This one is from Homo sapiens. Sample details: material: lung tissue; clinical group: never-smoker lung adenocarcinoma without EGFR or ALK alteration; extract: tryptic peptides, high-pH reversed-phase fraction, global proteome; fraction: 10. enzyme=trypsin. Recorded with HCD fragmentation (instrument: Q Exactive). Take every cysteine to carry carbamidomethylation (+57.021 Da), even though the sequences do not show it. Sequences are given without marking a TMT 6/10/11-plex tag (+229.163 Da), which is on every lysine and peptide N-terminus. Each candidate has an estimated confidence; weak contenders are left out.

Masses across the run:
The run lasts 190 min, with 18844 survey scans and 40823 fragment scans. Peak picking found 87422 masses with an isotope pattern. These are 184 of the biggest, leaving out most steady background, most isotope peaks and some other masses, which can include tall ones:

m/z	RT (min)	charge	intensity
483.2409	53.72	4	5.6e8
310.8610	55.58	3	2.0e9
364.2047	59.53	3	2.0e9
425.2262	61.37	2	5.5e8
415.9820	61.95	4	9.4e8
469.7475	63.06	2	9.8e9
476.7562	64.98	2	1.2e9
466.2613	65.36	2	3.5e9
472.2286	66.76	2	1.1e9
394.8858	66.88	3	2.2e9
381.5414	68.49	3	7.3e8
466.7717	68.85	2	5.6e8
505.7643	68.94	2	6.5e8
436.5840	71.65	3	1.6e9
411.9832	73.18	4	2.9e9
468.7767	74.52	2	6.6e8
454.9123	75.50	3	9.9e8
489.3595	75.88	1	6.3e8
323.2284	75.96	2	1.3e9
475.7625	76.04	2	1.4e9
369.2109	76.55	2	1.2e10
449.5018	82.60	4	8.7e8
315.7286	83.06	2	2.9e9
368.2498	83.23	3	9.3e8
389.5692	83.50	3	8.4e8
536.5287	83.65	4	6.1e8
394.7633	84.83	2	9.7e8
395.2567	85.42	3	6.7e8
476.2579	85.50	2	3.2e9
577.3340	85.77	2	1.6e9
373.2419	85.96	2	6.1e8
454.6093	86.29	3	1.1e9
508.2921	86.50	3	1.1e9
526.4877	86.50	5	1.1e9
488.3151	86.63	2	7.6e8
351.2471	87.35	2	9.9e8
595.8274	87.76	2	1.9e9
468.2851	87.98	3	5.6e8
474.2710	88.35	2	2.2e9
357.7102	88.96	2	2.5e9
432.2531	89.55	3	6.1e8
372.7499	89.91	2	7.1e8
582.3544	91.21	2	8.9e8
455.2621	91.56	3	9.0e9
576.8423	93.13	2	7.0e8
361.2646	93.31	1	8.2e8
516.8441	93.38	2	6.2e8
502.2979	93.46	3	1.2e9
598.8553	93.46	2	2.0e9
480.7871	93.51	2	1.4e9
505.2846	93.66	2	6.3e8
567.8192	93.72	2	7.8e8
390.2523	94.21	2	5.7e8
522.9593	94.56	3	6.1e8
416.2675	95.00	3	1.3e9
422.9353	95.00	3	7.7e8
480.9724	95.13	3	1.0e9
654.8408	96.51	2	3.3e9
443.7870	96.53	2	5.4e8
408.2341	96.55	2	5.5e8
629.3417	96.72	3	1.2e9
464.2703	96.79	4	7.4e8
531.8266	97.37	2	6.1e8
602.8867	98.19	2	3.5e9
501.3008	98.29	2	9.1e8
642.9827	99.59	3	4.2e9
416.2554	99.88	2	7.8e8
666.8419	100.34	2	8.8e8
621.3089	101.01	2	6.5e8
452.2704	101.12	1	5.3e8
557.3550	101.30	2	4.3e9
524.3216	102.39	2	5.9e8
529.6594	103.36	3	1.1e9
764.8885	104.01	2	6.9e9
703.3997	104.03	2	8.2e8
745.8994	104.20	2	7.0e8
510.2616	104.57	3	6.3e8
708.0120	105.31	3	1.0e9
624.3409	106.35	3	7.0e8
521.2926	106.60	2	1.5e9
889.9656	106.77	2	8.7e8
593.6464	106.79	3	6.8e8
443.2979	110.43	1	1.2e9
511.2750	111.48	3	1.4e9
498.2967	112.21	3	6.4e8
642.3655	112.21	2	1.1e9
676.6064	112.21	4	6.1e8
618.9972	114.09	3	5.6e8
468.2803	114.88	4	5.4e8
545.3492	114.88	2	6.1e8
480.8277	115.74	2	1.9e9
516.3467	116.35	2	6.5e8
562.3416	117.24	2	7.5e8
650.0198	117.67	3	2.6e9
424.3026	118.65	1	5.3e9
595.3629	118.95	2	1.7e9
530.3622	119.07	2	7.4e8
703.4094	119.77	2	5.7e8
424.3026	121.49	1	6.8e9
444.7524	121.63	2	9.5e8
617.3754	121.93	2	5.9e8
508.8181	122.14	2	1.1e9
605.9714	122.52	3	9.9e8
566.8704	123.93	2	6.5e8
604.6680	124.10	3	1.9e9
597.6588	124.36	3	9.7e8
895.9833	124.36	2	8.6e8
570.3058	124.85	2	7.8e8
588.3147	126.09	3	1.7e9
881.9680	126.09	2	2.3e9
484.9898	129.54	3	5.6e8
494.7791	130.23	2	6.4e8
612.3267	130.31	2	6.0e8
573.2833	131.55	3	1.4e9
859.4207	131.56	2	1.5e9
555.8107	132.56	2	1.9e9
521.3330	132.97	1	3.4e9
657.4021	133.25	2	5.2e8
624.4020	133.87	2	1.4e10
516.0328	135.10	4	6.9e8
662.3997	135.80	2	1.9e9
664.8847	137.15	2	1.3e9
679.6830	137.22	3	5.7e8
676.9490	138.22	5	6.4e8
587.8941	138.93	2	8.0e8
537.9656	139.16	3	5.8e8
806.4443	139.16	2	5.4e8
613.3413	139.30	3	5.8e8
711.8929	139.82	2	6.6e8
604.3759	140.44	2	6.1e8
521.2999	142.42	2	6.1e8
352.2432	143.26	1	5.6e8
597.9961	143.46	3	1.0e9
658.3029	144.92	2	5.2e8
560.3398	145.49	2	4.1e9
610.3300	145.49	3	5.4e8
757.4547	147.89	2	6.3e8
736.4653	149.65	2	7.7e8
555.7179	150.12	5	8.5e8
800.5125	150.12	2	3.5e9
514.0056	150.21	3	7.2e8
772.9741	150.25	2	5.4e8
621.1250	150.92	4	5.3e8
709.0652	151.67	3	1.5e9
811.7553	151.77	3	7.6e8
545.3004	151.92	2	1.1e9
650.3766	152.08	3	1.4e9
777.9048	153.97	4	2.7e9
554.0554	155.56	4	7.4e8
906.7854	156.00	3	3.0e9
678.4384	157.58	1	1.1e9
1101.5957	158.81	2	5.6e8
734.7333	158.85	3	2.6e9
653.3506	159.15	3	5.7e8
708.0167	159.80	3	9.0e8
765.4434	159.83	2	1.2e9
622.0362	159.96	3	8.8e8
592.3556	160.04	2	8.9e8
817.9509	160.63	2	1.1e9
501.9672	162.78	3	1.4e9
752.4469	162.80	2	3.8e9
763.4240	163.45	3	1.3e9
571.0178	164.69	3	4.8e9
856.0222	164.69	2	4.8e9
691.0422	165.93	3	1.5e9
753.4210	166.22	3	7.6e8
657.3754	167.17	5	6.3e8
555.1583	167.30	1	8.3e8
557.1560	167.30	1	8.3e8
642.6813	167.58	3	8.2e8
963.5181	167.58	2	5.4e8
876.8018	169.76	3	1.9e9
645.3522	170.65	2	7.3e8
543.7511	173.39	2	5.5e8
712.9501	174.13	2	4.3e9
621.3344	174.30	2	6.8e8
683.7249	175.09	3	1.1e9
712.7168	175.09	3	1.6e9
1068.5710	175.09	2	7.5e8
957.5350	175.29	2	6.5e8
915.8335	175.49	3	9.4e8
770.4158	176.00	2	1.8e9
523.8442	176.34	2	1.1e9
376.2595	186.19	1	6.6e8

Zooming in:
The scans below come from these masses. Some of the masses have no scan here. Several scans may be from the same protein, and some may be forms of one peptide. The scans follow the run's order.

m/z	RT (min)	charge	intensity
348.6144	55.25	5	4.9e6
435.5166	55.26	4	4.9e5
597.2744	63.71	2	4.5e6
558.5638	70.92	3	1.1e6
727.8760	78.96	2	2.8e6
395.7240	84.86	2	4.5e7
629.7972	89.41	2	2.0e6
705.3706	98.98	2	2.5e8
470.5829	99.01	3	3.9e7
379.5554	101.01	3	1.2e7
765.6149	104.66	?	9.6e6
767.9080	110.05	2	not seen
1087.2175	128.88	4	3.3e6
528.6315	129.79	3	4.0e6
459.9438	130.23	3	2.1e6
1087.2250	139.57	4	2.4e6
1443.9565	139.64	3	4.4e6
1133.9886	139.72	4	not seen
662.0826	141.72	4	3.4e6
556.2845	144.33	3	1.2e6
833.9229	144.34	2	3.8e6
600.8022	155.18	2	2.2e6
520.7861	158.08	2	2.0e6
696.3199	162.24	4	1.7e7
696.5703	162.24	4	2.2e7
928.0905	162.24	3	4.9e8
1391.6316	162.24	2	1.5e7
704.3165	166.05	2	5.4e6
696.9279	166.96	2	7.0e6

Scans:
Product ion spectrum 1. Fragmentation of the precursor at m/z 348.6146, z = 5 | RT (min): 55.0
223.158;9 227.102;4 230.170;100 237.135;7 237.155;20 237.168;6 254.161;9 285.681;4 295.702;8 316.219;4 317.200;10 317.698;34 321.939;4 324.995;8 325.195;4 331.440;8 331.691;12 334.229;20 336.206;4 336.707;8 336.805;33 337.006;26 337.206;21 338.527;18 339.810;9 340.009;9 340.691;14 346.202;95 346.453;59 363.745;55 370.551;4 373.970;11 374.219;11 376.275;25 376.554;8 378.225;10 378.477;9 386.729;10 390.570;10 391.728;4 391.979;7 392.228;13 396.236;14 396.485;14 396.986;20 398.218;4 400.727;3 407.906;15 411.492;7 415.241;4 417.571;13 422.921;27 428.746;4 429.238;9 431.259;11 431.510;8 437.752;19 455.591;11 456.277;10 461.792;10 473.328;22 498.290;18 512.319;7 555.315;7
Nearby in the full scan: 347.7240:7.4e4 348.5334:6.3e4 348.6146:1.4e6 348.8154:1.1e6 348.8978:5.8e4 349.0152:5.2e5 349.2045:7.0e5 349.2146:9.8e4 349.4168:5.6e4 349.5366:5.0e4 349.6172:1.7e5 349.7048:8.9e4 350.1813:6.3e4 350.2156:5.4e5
Fragment matches: y1 +K (376.275), y2 +P (473.328), y2++ (237.168), y4++ +PR (363.745), y8+++ (390.570), b1 +S (317.200), b2++ +R (237.155), b3++ +P (285.681), b5++ +ET (400.727), b6++ +G (429.238), b7+++ +R (338.527), y6-NH3++ (461.792), y7-NH3++ (512.319), b2-NH3 (456.277), cleaved tag (230.170)
Possible peptides:
1) SRPETGRPRPK (0.99)

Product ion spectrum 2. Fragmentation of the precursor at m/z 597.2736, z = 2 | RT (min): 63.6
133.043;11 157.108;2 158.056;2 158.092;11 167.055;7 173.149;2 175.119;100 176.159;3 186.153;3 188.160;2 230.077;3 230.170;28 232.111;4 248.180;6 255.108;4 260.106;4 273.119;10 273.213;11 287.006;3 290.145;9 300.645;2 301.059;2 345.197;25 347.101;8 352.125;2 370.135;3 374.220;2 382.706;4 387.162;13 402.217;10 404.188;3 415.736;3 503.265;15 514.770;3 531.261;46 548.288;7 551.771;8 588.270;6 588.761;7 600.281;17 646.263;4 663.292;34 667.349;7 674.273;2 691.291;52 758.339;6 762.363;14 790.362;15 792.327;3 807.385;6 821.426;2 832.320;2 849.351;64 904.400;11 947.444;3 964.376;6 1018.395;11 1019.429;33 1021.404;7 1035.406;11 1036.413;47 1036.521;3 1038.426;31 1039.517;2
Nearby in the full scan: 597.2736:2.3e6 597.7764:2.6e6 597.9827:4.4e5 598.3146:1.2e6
Fragment matches: y1 +R (175.119), y2 +D (290.145), y3 +N (404.188), y5 +CV (663.292), y6 +E (792.327), y7 +G (849.351), b1 +N(deam) (345.197), b2 +G (402.217), b3 +E (531.261), b4 +C (691.291), b5 +V (790.362), b6 +N (904.400), b7 +D (1019.429), y1-H2O (157.108), y1-NH3 (158.092), y2-NH3 (273.119), y3-NH3 (387.162), y5-NH3 (646.263), y7-NH3 (832.320), a2 (374.220), a5 (762.363), p-H2O++ (588.270), p-NH3++ (588.761), internal ND (230.077), internal CV-CO (232.111), internal CV (260.106), internal GEC (347.101), imm. C(cam) (133.043), cleaved tag (230.170)
Possible peptides:
1) N(deam)GECVNDR (0.99)

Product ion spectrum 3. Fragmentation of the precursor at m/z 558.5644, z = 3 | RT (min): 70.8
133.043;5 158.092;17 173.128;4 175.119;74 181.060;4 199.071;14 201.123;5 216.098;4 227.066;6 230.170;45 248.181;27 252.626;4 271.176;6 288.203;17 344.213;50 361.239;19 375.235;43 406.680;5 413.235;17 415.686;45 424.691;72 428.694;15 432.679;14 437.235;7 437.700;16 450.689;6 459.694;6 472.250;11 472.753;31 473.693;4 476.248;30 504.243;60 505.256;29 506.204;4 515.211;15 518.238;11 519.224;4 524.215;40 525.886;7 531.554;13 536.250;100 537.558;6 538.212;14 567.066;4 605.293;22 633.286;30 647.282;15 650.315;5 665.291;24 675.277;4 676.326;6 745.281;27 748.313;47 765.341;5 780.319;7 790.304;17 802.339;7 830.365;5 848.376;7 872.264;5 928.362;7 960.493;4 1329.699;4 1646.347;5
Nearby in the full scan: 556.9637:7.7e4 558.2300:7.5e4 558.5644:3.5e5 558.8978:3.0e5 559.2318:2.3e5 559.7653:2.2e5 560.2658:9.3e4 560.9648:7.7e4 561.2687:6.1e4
Fragment matches: y1 +R (175.119), y2 +I (288.203), y3 +S (375.235), b1 +N (344.213), b2 +C (504.243), b3 +E (633.286), b4 +D (748.313), y1-NH3 (158.092), y2-NH3 (271.176), y4-NH3 (518.238), y5-NH3 (647.282), a2 (476.248), a3 (605.293), imm. C(cam) (133.043), cleaved tag (230.170)
Possible peptides:
1) NCEDM(ox)DECSIR (0.99)

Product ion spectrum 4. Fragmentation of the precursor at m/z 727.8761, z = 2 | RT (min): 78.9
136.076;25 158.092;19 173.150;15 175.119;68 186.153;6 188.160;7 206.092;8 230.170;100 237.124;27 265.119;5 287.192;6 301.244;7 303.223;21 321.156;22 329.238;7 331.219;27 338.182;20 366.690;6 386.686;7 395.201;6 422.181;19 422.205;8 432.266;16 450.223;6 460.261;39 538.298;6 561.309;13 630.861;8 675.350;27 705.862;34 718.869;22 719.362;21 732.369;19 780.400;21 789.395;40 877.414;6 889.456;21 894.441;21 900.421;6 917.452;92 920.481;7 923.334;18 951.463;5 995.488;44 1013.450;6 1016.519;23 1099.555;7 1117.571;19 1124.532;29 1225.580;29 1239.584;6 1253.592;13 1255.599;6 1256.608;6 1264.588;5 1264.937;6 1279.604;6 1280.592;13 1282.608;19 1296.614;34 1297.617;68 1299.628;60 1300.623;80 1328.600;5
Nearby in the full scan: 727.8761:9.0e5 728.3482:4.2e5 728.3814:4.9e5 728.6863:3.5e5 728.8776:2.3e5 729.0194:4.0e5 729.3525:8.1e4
Fragment matches: y1 +R (175.119), y2 +Y (338.182), y4 +VT (538.298), y7 +GGQ (780.400), y8 +N (894.441), y9 +T (995.488), y10 +E (1124.532), b1 +T (331.219), b2 +E (460.261), b3 +T (561.309), b4 +N (675.350), b5 +G (732.369), b6 +G (789.395), b7 +Q (917.452), b8 +V (1016.519), b9 +T (1117.571), y1-NH3 (158.092), y2-NH3 (321.156), y3-NH3 (422.205), y8-NH3 (877.414), b7-NH3 (900.421), b9-H2O (1099.555), a1 (303.223), a2 (432.266), a7 (889.456), p-H2O++ (718.869), p-NH3++ (719.362), internal TY-CO (237.124), internal TY (265.119), imm. Y (136.076), cleaved tag (230.170)
Possible peptides:
1) TETNGGQVTYR (0.99)

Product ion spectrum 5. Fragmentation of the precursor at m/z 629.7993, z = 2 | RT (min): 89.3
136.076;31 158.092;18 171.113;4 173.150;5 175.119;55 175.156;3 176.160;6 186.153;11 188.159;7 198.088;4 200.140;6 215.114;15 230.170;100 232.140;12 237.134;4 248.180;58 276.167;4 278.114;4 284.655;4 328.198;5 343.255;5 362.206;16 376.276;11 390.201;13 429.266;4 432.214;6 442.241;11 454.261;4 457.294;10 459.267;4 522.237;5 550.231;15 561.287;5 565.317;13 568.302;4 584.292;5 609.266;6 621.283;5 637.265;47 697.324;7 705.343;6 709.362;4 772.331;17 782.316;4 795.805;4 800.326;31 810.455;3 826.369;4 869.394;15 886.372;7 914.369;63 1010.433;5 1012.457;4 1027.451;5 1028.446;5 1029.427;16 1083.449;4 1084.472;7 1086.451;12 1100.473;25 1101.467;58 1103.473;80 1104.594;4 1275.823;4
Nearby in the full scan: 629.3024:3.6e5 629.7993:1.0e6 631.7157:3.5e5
Fragment matches: y1 +R (175.119), y2 +G (232.140), y4 +NI (459.267), y6 +SY (709.362), y7 +C (869.394), b1 +C (390.201), b2 +C (550.231), b3 +S (637.265), b4 +Y (800.326), b5 +N (914.369), b6 +I (1027.451), b7 +G (1084.472), y1-NH3 (158.092), y2-NH3 (215.114), y3-NH3 (328.198), y4-NH3 (442.241), b4-H2O (782.316), b6-NH3 (1010.433), a1 (362.206), a2 (522.237), a3 (609.266), a4 (772.331), a5 (886.372), p-NH3++ (621.283), internal IG (171.113), internal YN (278.114), imm. Y (136.076), cleaved tag (230.170), b6 isotope (1028.446)
Possible peptides:
1) CCSYNIGR (0.99)

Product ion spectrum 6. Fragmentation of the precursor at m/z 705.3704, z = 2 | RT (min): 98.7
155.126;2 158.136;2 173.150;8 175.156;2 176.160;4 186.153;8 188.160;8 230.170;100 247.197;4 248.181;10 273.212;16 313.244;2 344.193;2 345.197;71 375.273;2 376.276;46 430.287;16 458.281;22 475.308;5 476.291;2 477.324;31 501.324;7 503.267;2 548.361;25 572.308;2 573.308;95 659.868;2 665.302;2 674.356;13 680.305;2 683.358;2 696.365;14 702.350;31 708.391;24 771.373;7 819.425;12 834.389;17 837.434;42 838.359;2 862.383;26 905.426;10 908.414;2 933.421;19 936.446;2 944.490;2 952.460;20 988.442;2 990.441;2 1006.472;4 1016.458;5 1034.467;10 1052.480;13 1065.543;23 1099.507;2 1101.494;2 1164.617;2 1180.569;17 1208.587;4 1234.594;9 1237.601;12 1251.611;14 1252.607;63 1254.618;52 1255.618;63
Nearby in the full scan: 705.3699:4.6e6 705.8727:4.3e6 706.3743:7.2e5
Fragment matches: y1 +K (376.276), y2 +T (477.324), y3 +A (548.361), y4 +C (708.391), y5 +E (837.434), y6 +D (952.460), y7 +L (1065.543), b1 +D (345.197), b2 +L (458.281), b3 +D (573.308), b4 +E (702.350), b5 +C (862.383), b6 +A (933.421), b7 +T (1034.467), y5-H2O (819.425), b7-H2O (1016.458), a2 (430.287), a4 (674.356), a5 (834.389), a6 (905.426), a7 (1006.472), p-H2O++ (696.365), cleaved tag (230.170)
Possible peptides:
1) DLDECATK (0.99)

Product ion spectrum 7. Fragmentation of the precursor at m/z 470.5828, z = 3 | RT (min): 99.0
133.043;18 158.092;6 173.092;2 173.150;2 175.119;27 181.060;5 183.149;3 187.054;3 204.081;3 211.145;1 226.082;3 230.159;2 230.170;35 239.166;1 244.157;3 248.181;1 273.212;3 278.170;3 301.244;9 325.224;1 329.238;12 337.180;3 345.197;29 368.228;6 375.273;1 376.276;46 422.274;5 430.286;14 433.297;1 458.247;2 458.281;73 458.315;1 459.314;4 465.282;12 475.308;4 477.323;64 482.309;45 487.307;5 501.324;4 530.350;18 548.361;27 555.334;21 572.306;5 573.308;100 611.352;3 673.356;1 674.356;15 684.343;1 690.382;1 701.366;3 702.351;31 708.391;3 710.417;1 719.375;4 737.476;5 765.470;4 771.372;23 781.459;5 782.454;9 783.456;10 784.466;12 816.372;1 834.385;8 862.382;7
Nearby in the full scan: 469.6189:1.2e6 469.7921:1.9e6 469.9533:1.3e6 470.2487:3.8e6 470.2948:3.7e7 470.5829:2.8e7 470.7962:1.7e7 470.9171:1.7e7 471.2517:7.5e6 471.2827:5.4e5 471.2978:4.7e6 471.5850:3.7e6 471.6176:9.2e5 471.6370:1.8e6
Same neutral mass as scan 6, at another charge and at about the same time. Recurring here: scan 6's b2, b3, b4, b5, y1, y2, y3 and y4.
Fragment matches: y1 +K (376.276), y2 +T (477.323), y2++ (239.166), y3 +A (548.361), y4 +C (708.391), b1 +D (345.197), b2 +L (458.281), b3 +D (573.308), b4 +E (702.351), b5 +C (862.382), y2-H2O (459.314), y2-H2O++ (230.159), y3-H2O (530.350), y4-H2O (690.382), b4-H2O (684.343), a2 (430.286), a4 (674.356), a5 (834.385), internal AT (173.092), imm. C(cam) (133.043), cleaved tag (230.170)
Possible peptides:
1) DLDECATK (0.99)

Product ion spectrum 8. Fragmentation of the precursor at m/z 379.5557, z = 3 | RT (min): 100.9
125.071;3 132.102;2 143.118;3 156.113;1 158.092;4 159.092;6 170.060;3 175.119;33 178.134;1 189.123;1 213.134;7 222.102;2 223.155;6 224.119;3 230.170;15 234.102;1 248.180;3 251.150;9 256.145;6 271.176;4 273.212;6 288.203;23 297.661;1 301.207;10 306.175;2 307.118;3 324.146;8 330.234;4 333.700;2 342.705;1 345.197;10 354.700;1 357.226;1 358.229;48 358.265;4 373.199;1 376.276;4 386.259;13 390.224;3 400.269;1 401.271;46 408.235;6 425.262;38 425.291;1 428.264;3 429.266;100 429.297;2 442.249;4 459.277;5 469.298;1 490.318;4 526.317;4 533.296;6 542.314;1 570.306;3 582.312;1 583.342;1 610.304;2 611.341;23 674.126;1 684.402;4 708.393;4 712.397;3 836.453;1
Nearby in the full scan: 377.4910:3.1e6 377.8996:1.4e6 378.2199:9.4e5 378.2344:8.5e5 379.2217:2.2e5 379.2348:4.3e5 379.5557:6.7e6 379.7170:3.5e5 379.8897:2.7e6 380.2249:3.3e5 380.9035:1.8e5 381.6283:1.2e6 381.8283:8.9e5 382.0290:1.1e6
Fragment matches: y1 +R (175.119), y2 +L (288.203), y3 +H (425.262), y3++ (213.134), y4 +W (611.341), y4++ (306.175), y5 +P (708.393), y5++ (354.700), y7 +GA (836.453), b1 +A (301.207), b2 +G (358.229), b3 +A (429.266), b4 +P (526.317), b5 +W (712.397), y1-NH3 (158.092), y2-NH3 (271.176), y3-NH3 (408.235), y4-NH3++ (297.661), a1 (273.212), a2 (330.234), a3 (401.271), a5 (684.402), internal HL-CO (223.155), internal HL (251.150), internal WH (324.146), imm. W (159.092), cleaved tag (230.170)
Possible peptides:
1) AGAPWHLR (0.99)

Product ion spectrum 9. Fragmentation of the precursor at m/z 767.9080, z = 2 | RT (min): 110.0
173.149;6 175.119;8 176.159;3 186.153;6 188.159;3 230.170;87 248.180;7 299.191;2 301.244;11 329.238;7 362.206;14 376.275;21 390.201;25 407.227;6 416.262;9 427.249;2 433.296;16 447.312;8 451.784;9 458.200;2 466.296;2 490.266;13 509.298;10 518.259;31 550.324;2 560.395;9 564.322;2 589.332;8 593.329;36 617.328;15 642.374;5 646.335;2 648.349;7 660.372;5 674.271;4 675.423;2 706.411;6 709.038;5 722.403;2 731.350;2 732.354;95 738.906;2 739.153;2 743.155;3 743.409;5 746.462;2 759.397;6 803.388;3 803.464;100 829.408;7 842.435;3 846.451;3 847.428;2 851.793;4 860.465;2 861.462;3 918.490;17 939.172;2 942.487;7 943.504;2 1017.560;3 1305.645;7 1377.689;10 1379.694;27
Fragment matches: y1 +K (376.275), y2 +G (433.296), y3 +C (593.329), y4 +I (706.411), y5 +P (803.464), y6 +D (918.490), y7 +V (1017.560), b1 +C (390.201), b2 +Q (518.259), b3 +V (617.328), b4 +D (732.354), b5 +P (829.408), b6 +I (942.487), a1 (362.206), a2 (490.266), a3 (589.332), p-NH3++ (759.397), cleaved tag (230.170)
Possible peptides:
1) CQVDPICGK (0.99)

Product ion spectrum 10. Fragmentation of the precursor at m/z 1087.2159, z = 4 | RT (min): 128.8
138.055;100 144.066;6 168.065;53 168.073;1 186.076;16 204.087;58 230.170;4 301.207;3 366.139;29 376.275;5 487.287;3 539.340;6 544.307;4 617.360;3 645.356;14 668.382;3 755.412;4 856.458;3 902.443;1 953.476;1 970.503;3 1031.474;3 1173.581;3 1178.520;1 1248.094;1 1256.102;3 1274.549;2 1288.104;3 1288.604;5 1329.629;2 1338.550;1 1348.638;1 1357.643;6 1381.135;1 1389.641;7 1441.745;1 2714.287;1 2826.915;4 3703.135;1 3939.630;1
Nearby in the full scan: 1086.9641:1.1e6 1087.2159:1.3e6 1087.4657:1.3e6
Fragment matches: y1 +K (376.275), y2 +Y (539.340), y3 +E (668.382), y4 +S (755.412), y5 +T (856.458), y6 +N (970.503), b1 +A (301.207), b2 +W (487.287), b3 +G (544.307), b4 +T (645.356), b6 +PC (902.443), b7 +E (1031.474), b8 +M(ox) (1178.520), b9 +C (1338.550), y6-NH3 (953.476), b9-CH4SO (1274.549), a4 (617.360), HexNAc fragment (138.055), HexNAc fragment (144.066), HexNAc-2H2O (168.065), HexNAc-H2O (186.076), HexNAc (204.087), HexHexNAc (366.139), Y0++ (1288.104), Y1++ (1389.641), cleaved tag (230.170), Y0++ isotope (1288.604)
Possible peptides:
1) AWGTPCEM(ox)CPAVNTSEYK carrying about 1769 Da of N-glycan of unsettled composition, taking the precursor as the M+2 isotope peak (0.90)

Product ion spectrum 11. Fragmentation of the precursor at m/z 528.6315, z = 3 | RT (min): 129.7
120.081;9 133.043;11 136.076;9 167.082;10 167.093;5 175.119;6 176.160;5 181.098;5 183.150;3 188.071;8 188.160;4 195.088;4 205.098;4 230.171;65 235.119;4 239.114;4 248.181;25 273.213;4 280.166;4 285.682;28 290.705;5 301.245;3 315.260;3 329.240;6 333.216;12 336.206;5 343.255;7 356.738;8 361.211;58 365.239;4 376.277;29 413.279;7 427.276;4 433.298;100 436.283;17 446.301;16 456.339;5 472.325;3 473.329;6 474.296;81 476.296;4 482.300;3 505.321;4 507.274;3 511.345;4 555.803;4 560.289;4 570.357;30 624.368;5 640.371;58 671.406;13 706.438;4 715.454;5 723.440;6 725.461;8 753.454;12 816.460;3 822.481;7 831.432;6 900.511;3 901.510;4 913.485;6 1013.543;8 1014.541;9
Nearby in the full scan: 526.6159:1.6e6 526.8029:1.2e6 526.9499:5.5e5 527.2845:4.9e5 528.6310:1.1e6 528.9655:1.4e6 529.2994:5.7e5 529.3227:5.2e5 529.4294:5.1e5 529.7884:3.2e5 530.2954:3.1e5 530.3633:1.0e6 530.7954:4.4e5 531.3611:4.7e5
Fragment matches: y1 +K (376.277), y2 +G (433.298), y3 +H (570.357), y3++ (285.682), y4 +T (671.406), y4++ (336.206), y5 +C (831.432), y7 +S(-h2o)L (1013.543), y7++ (507.274), y8++ +P (555.803), b1 +M (361.211), b2 +I (474.296), b4 +PS(-h2o) (640.371), b5 +L (753.454), b6 +C (913.485), b7 +T (1014.541), a1 (333.216), a2 (446.301), a5 (725.461), internal PS(-h2o) (167.082), internal HG-CO (167.093), internal HG (195.088), internal TH (239.114), internal IPS(-h2o) (280.166), imm. C(cam) (133.043), cleaved tag (230.171)
Possible peptides:
1) MIPS(-h2o)LCTHGK (0.90)

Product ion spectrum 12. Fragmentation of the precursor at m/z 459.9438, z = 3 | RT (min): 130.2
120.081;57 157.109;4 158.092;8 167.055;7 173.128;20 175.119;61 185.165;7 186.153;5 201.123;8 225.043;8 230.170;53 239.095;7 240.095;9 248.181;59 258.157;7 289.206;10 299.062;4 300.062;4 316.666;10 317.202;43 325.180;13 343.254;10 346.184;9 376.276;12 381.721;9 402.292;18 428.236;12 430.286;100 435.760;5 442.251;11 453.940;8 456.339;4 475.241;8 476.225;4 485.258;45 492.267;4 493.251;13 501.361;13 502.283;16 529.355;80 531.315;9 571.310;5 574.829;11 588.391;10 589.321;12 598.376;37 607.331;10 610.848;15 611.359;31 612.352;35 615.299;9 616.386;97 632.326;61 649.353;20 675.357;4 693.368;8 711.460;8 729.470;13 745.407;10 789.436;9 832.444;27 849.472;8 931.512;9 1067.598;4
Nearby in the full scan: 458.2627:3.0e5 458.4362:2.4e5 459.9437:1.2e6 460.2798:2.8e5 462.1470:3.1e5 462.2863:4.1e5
Fragment matches: y1 +R (175.119), y4 +GNR (502.283), y5 +F (649.353), y5++ (325.180), y6++ +I (381.721), y7 +S (849.472), y9++ +LV (531.315), b1 +S (317.202), b2 +L (430.286), b3 +V (529.355), b4 +S (616.386), b5 +I (729.470), y1-H2O (157.109), y1-NH3 (158.092), y3-NH3 (428.236), y4-NH3 (485.258), y5-NH3 (632.326), y5-NH3++ (316.666), y6-NH3 (745.407), y7-NH3 (832.444), y8-NH3 (931.512), b4-H2O (598.376), b5-H2O (711.460), a1 (289.206), a2 (402.292), a3 (501.361), a4 (588.391), p-H2O+++ (453.940), internal SI-CO (173.128), internal SI (201.123), internal FGNR (475.241), imm. F (120.081), cleaved tag (230.170)
Possible peptides:
1) SLVSIFGNRR (0.99)

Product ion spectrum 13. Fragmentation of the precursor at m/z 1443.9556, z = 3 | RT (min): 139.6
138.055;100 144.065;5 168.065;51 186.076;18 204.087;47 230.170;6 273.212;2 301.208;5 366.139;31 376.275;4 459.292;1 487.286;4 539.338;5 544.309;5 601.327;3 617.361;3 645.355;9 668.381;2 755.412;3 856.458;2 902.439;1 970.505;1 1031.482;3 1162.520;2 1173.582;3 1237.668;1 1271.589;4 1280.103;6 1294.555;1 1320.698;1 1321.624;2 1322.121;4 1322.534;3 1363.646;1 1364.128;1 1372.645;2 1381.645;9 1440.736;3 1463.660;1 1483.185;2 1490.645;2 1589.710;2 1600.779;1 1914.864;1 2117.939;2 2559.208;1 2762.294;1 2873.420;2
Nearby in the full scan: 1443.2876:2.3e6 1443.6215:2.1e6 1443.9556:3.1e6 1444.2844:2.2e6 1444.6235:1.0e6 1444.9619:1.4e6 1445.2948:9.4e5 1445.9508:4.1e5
Fragment matches: y1 +K (376.275), y2 +Y (539.338), y3 +E (668.381), y4 +S (755.412), y5 +T (856.458), y6 +N (970.505), y9 +PAV (1237.668), y14 (1914.864), b1 +A (301.208), b2 +W (487.286), b3 +G (544.309), b4 +T (645.355), b6 +PC (902.439), b7 +E (1031.482), b8 +M (1162.520), b11 +CPA (1490.645), b12 +V (1589.710), a1 (273.212), a2 (459.292), a4 (617.361), HexNAc fragment (138.055), HexNAc fragment (144.065), HexNAc-2H2O (168.065), HexNAc-H2O (186.076), HexNAc (204.087), HexHexNAc (366.139), Y0++ (1280.103), Y1++ (1381.645), Y2++ (1483.185), Y0 (2559.208), Y1 (2762.294), cleaved tag (230.170)
Possible peptides:
1) AWGTPCEMCPAVNTSEYK plus an N-glycan near 1769 Da; its composition is open, taking the precursor as the M+2 isotope peak (0.90)

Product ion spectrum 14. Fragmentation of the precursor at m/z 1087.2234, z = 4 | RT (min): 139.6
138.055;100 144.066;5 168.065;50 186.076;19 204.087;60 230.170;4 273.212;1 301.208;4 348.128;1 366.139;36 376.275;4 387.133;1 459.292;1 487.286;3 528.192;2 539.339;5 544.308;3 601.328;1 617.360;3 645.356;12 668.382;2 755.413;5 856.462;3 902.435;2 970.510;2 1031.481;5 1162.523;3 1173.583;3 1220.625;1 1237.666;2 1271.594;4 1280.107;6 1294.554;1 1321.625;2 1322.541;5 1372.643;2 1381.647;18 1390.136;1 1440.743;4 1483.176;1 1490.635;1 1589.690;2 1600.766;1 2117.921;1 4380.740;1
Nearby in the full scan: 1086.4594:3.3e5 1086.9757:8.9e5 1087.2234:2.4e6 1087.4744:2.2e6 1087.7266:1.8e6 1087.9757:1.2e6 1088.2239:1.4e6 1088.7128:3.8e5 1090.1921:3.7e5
Fragment matches: y1 +K (376.275), y2 +Y (539.339), y3 +E (668.382), y4 +S (755.413), y5 +T (856.462), y6 +N (970.510), y9 +PAV (1237.666), b1 +A (301.208), b2 +W (487.286), b3 +G (544.308), b4 +T (645.356), b6 +PC (902.435), b7 +E (1031.481), b8 +M (1162.523), b9 +C (1322.541), b11 +PA (1490.635), y9-NH3 (1220.625), a1 (273.212), a2 (459.292), a4 (617.360), a9 (1294.554), HexNAc fragment (138.055), HexNAc fragment (144.066), HexNAc-2H2O (168.065), HexNAc-H2O (186.076), HexNAc (204.087), HexHexNAc (366.139), Hex2HexNAc (528.192), Y0++ (1280.107), Y1++ (1381.647), Y2++ (1483.176), internal PCE (387.133), cleaved tag (230.170)
Possible peptides:
1) AWGTPCEMCPAVN(HexNAc4Hex6)TSEYK at M+2 (0.90)

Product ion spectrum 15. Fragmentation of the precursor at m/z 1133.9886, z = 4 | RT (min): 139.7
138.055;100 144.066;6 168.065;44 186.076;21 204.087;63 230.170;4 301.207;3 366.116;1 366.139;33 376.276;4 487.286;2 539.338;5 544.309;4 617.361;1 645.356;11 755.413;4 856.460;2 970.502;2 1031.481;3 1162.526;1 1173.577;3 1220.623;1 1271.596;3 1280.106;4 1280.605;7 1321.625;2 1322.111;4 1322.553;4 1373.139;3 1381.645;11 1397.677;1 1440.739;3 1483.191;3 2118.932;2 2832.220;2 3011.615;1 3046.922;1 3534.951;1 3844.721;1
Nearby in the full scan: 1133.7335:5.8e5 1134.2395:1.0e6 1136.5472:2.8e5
Fragment matches: y1 +K (376.276), y2 +Y (539.338), y4 +SE (755.413), y5 +T (856.460), y6 +N (970.502), b1 +A (301.207), b2 +W (487.286), b3 +G (544.309), b4 +T (645.356), b7 +PCE (1031.481), b8 +M (1162.526), b9 +C (1322.553), a4 (617.361), HexNAc fragment (138.055), HexNAc fragment (144.066), HexNAc-2H2O (168.065), HexNAc-H2O (186.076), HexNAc (204.087), HexHexNAc (366.139), Y0++ (1280.106), Y1++ (1381.645), Y2++ (1483.191), cleaved tag (230.170), Y0++ isotope (1280.605)
Possible peptides:
1) AWGTPCEMCPAVNTSEYK plus an N-glycan near 1972 Da; its composition is open, taking the precursor as the M+2 isotope peak (0.90)

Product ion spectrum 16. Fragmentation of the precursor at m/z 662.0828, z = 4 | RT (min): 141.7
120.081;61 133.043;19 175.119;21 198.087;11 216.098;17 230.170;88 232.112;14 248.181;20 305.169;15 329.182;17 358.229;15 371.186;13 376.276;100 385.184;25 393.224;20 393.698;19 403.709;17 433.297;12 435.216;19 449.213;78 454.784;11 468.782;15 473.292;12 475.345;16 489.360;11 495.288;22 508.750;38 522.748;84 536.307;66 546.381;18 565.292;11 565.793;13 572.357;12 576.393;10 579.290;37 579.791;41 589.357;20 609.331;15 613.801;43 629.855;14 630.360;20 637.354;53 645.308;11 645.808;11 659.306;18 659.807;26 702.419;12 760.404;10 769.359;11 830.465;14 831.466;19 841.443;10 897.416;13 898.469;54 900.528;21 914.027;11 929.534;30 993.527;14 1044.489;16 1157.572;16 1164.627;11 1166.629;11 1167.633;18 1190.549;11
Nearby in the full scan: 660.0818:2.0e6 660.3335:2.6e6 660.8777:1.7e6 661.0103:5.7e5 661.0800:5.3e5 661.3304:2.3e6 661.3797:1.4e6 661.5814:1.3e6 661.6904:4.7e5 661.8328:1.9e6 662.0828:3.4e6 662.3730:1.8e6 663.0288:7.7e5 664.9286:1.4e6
Fragment matches: y1 +K (376.276), y2 +C (536.307), y3 +T (637.354), y5 +GF (841.443), y6 +G (898.469), b1 +Q (358.229), b2 +H (495.288), b3 +N (609.331), b3++ (305.169), b4 +C (769.359), b4++ (385.184), b5 +Q (897.416), b5++ (449.213), b6 +F (1044.489), b6++ (522.748), b7 +L (1157.572), b7++ (579.290), b8++ +C (659.306), internal NT-H2O (198.087), internal NT (216.098), internal NTI (329.182), imm. F (120.081), imm. C(cam) (133.043), cleaved tag (230.170), b7++ isotope (579.791), b8++ isotope (659.807)
Possible peptides:
1) QHNCQFLCVNTIGGFTCK at M+3 (0.85)
2) QHNCQFLCVNTLGGFTCK at M+3 (0.10)
Mass alone cannot separate the I and L versions.

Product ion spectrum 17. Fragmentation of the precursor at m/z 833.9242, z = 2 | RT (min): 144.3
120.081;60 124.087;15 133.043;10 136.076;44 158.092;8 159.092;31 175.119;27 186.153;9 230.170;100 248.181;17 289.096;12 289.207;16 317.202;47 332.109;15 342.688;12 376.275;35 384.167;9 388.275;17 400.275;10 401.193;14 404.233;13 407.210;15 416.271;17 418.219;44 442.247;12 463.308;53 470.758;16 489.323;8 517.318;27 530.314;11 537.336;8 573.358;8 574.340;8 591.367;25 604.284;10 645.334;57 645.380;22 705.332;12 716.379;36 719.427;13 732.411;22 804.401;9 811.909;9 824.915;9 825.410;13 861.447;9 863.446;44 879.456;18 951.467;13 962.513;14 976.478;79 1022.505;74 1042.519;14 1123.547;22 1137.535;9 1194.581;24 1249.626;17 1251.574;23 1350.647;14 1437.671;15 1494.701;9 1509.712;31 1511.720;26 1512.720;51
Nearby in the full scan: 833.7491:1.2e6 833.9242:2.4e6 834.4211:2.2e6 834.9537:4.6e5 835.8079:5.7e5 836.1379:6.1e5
Fragment matches: y1 +R (175.119), y3 +WG (418.219), y5 +GE (604.284), y6 +T (705.332), y7 +V (804.401), y8 +F (951.467), y9 +A (1022.505), y10 +D (1137.535), y11 +N (1251.574), y12 +V (1350.647), b1 +S (317.202), b2 +V (416.271), b3 +N (530.314), b4 +D (645.334), b5 +A (716.379), b6 +F (863.446), b7 +V (962.513), b10 +TGE (1249.626), y1-NH3 (158.092), y3-NH3 (401.193), a1 (289.207), a2 (388.275), p-H2O++ (824.915), p-NH3++ (825.410), imm. F (120.081), imm. W (159.092), cleaved tag (230.170)
Possible peptides:
1) SVNDAFVTGEWGR (0.99)

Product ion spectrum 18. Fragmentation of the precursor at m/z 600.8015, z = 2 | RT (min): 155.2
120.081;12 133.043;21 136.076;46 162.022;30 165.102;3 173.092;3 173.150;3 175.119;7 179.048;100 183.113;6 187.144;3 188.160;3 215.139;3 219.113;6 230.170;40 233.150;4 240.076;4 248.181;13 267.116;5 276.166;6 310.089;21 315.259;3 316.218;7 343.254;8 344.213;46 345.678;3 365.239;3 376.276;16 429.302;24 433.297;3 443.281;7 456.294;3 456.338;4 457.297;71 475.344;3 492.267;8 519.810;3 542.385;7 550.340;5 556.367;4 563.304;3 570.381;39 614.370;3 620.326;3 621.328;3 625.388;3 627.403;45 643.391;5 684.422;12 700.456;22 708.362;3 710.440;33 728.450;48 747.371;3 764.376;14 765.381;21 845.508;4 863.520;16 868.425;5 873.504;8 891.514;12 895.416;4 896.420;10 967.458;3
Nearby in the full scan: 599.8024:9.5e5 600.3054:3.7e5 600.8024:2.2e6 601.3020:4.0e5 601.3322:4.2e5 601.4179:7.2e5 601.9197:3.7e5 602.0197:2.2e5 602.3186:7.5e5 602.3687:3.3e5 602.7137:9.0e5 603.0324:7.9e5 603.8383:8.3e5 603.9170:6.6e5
Fragment matches: y1 +C (179.048), y2 +M (310.089), b1 +N (344.213), b2 +L (457.297), b3 +I (570.381), b4 +G (627.403), b5 +T (728.450), b6 +Y (891.514), b5-H2O (710.440), b6-H2O (873.504), a1 (316.218), a2 (429.302), a3 (542.385), a5 (700.456), a6 (863.520), imm. C(cam) (133.043), imm. Y (136.076), cleaved tag (230.170)
Possible peptides:
1) NLIGTYMC (0.99)

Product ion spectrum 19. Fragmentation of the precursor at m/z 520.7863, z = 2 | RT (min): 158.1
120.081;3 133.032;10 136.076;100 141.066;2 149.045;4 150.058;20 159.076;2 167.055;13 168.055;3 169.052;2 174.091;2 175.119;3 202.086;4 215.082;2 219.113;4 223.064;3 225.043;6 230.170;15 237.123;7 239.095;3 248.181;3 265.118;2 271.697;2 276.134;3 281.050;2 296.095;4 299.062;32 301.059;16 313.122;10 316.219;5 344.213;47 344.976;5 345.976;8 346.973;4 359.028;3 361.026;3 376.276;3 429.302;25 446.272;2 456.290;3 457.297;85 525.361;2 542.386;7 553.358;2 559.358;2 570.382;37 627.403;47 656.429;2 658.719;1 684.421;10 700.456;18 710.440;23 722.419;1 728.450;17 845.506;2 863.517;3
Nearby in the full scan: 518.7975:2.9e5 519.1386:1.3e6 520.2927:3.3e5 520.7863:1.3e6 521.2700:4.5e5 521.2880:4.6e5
Relative to scan 18, the neutral mass is about 160.03 Da lighter. Recurring here: scan 18's b1, b2, b3, b4 and b5. Shifted by that mass: that scan's y2 to 150.058 (y1 here).
Fragment matches: y1 +M (150.058), y2 +Y (313.122), b1 +N (344.213), b2 +L (457.297), b3 +I (570.382), b4 +G (627.403), b5 +T (728.450), b3-NH3 (553.358), b5-H2O (710.440), a1 (316.219), a2 (429.302), a3 (542.386), a5 (700.456), internal GT-H2O (141.066), internal GT (159.076), internal TY-CO (237.123), internal TY (265.118), imm. Y (136.076), cleaved tag (230.170)
Possible peptides:
1) NLIGTYM (0.99)

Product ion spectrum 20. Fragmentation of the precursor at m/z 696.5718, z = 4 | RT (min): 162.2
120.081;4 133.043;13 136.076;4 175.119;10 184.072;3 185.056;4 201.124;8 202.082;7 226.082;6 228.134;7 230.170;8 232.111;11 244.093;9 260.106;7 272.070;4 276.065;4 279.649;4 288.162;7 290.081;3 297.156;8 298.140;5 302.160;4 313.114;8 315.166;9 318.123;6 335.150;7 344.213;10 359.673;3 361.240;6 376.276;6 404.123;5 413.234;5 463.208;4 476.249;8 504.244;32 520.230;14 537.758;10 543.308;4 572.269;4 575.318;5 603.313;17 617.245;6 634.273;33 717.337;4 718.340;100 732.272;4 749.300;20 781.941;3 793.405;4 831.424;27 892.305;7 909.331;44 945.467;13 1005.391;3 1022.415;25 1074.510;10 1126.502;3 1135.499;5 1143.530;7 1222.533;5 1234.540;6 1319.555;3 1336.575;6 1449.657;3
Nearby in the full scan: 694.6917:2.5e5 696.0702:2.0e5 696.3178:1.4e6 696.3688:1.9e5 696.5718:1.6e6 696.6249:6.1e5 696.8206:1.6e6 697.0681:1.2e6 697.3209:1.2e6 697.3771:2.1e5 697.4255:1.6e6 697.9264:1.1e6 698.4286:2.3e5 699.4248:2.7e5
Fragment matches: y1 +R (175.119), y2 +C (335.150), y3 +Q (463.208), y4 +G (520.230), y5 +N (634.273), y6 +D (749.300), y7 +C (909.331), y8 +L (1022.415), y9 +L (1135.499), y10 +S (1222.533), y11 +N (1336.575), y12 +L (1449.657), b1 +N (344.213), b2 +C (504.244), b3 +V (603.313), b4 +D (718.340), b5 +I (831.424), b6 +N (945.467), b7 +E (1074.510), b8 +C (1234.540), y2-NH3 (318.123), y5-NH3 (617.245), y6-NH3 (732.272), y7-NH3 (892.305), y8-NH3 (1005.391), y11-NH3 (1319.555), a2 (476.249), a3 (575.318), internal NS-H2O (184.072), internal SL (201.124), internal NS (202.082), internal NE-H2O (226.082), internal IN (228.134), internal CV-CO (232.111), internal NE (244.093), internal CV (260.106), internal EC-H2O (272.070), internal CD (276.065), internal EC (290.081), internal LNS-H2O (297.156), internal LNS (315.166), internal NEC (404.123), imm. C(cam) (133.043), cleaved tag (230.170)
Possible peptides:
1) NCVDINECVLNSLLCDNGQCR at M+1 (0.99)

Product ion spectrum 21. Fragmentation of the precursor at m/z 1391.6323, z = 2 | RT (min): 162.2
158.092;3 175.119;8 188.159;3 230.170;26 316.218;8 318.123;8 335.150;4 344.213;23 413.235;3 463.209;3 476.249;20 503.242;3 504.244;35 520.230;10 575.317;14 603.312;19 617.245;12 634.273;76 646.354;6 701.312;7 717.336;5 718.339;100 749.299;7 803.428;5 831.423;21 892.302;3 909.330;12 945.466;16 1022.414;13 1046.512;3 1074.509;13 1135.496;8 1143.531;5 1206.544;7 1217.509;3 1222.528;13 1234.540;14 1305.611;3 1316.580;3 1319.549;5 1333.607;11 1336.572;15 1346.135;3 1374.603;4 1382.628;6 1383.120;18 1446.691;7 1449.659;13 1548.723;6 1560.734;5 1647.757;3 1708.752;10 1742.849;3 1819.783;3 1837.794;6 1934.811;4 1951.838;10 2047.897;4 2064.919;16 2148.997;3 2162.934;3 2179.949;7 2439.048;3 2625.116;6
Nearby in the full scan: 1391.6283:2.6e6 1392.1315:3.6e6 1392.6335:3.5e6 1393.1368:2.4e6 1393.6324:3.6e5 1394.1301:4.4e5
Fragment matches: y1 +R (175.119), y2 +C (335.150), y3 +Q (463.209), y4 +G (520.230), y5 +N (634.273), y6 +D (749.299), y7 +C (909.330), y8 +L (1022.414), y9 +L (1135.496), y10 +S (1222.528), y11 +N (1336.572), y12 +L (1449.659), y13 +V (1548.723), y14 +C (1708.752), y15 +E (1837.794), y16 +N (1951.838), y17 +I (2064.919), y18 +D (2179.949), y20 +CV (2439.048), b1 +N (344.213), b2 +C (504.244), b3 +V (603.312), b4 +D (718.339), b5 +I (831.423), b6 +N (945.466), b7 +E (1074.509), b8 +C (1234.540), b9 +V (1333.607), b10 +L (1446.691), b11 +N (1560.734), b12 +S (1647.757), b16 (2148.997), y1-NH3 (158.092), y2-NH3 (318.123), y5-NH3 (617.245), y7-NH3 (892.302), y11-NH3 (1319.549), y15-H2O (1819.783), y16-NH3 (1934.811), y17-NH3 (2047.897), y18-NH3 (2162.934), b4-NH3 (701.312), b8-NH3 (1217.509), b9-NH3 (1316.580), b13-H2O (1742.849), a1 (316.218), a2 (476.249), a3 (575.317), a5 (803.428), a7 (1046.512), a8 (1206.544), a9 (1305.611), p-H2O++ (1382.628), p-NH3++ (1383.120), cleaved tag (230.170)
Possible peptides:
1) NCVDINECVLNSLLCDNGQCR (0.99)

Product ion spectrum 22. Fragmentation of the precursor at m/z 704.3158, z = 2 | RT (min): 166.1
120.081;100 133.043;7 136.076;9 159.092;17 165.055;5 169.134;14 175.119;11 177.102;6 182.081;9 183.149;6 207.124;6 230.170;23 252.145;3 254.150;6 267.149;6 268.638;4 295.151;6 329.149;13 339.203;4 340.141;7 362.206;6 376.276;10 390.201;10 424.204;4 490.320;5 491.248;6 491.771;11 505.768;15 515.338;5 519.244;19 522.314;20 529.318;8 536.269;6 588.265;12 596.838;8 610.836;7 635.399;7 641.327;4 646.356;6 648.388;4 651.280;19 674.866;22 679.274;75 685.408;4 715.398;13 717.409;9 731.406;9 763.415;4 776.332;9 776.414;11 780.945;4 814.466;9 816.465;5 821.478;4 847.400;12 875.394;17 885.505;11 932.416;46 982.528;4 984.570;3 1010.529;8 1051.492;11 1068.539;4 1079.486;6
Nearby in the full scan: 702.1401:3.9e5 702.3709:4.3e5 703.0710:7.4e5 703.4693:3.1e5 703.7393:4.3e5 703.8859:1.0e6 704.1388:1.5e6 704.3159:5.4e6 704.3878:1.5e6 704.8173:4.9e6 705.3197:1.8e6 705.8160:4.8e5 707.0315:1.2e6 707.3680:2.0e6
Fragment matches: y1 +Y (182.081), y2 +F (329.149), b1 +C (390.201), b2 +E (519.244), b3 +C (679.274), b4 +P (776.332), b5 +V (875.394), b6 +G (932.416), b7 +F (1079.486), a1 (362.206), a2 (491.248), a3 (651.280), a5 (847.400), a7 (1051.492), internal PVG (254.150), imm. F (120.081), imm. C(cam) (133.043), imm. Y (136.076), cleaved tag (230.170)
Possible peptides:
1) CECPVGFFY (0.99)

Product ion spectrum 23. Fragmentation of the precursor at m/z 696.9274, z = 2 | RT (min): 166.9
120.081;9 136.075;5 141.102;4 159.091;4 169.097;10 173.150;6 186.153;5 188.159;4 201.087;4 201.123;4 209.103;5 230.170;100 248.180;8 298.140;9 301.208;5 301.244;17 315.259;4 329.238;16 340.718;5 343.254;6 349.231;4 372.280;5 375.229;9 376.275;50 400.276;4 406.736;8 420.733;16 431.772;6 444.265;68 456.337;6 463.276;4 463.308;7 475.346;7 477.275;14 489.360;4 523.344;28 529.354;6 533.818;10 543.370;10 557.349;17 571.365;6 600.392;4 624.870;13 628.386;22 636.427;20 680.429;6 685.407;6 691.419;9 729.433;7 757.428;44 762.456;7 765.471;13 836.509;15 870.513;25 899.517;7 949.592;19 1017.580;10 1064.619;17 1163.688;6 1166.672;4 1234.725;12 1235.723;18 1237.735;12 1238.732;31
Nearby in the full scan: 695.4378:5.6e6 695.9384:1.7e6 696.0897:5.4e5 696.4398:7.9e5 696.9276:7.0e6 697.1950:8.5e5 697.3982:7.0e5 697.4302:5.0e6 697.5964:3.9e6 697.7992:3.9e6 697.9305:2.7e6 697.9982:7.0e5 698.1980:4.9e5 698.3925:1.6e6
Fragment matches: y1 +K (376.275), y2 +F (523.344), y3 +L (636.427), y4 +E (765.471), y5 +A (836.509), y6 +L (949.592), y7 +N(deam) (1064.619), b1 +V (329.238), b2 +N(deam) (444.265), b3 +L (557.349), b4 +A (628.386), b5 +E (757.428), b6 +L (870.513), b7 +F (1017.580), a1 (301.244), a3 (529.354), a4 (600.392), a5 (729.433), internal AE (201.087), imm. F (120.081), cleaved tag (230.170)
Possible peptides:
1) VN(deam)LAELFK (0.99)

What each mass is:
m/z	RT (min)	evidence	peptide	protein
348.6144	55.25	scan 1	SRPETGRPRPK	RPS10 (or a close relative)
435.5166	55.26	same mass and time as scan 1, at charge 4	SRPETGRPRPK	RPS10 (or a close relative)
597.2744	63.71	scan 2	N(deam)GECVNDR	FBN1
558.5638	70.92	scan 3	NCEDM(ox)DECSIR	FBN1
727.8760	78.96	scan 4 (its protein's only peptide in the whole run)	TETNGGQVTYR	USF2 (rests on one peptide)
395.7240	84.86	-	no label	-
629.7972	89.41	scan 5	CCSYNIGR	FBN1
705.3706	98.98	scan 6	DLDECATK	FBN1
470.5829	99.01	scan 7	DLDECATK	FBN1
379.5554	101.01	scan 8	AGAPWHLR	MED18
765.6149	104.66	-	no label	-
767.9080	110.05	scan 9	CQVDPICGK	FBN1
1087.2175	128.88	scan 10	AWGTPCEM(ox)CPAVNTSEYK with an N-glycan of about 1769 Da, composition not settled, taking the precursor as the M+2 isotope peak	FBN1
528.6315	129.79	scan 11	MIPS(-h2o)LCTHGK	FBN1
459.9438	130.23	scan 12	SLVSIFGNRR	PRDX5
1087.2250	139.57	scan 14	AWGTPCEMCPAVN(HexNAc4Hex6)TSEYK at M+2	FBN1
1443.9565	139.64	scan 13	AWGTPCEMCPAVNTSEYK carrying about 1769 Da of N-glycan of unsettled composition, taking the precursor as the M+2 isotope peak	FBN1
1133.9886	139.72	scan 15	AWGTPCEMCPAVNTSEYK, glycosylated (about 1972 Da of glycan, composition uncertain), taking the precursor as the M+2 isotope peak	FBN1
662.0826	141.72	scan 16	QHNCQFLCVNTIGGFTCK at M+3	FBN1 (or a close relative)
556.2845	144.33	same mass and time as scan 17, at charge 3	SVNDAFVTGEWGR	PRDX5
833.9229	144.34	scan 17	SVNDAFVTGEWGR	PRDX5
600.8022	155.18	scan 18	NLIGTYMC	FBN1
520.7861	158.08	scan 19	NLIGTYM	FBN1
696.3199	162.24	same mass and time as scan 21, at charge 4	NCVDINECVLNSLLCDNGQCR	FBN1
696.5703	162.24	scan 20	NCVDINECVLNSLLCDNGQCR at M+1	FBN1
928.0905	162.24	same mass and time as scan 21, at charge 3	NCVDINECVLNSLLCDNGQCR	FBN1
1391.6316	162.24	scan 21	NCVDINECVLNSLLCDNGQCR	FBN1
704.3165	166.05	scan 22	CECPVGFFY	FBN1
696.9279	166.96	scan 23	VN(deam)LAELFK	PRDX5

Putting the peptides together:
- Scans 2, 3, 5, 6, 7, 9, 10, 11, 13, 14, 15, 16, 18, 19, 20, 21 and 22: 12 peptides of Fibrillin-1 (FBN1, P35555). These scans cover residues 569-579, 762-782, 890-898, 1034-1043, 1569-1586, 1720-1727, 1791-1799, 2267-2274, 2415-2422 and 2485-2510 of its 2871 residues. 1 of the peptides could also come from a close relative.
- Scans 12, 17 and 23: 3 peptides of Peroxiredoxin-5, mitochondrial (PRDX5, P30044). These scans cover residues 76-83, 127-139 and 168-177 of its 214 residues.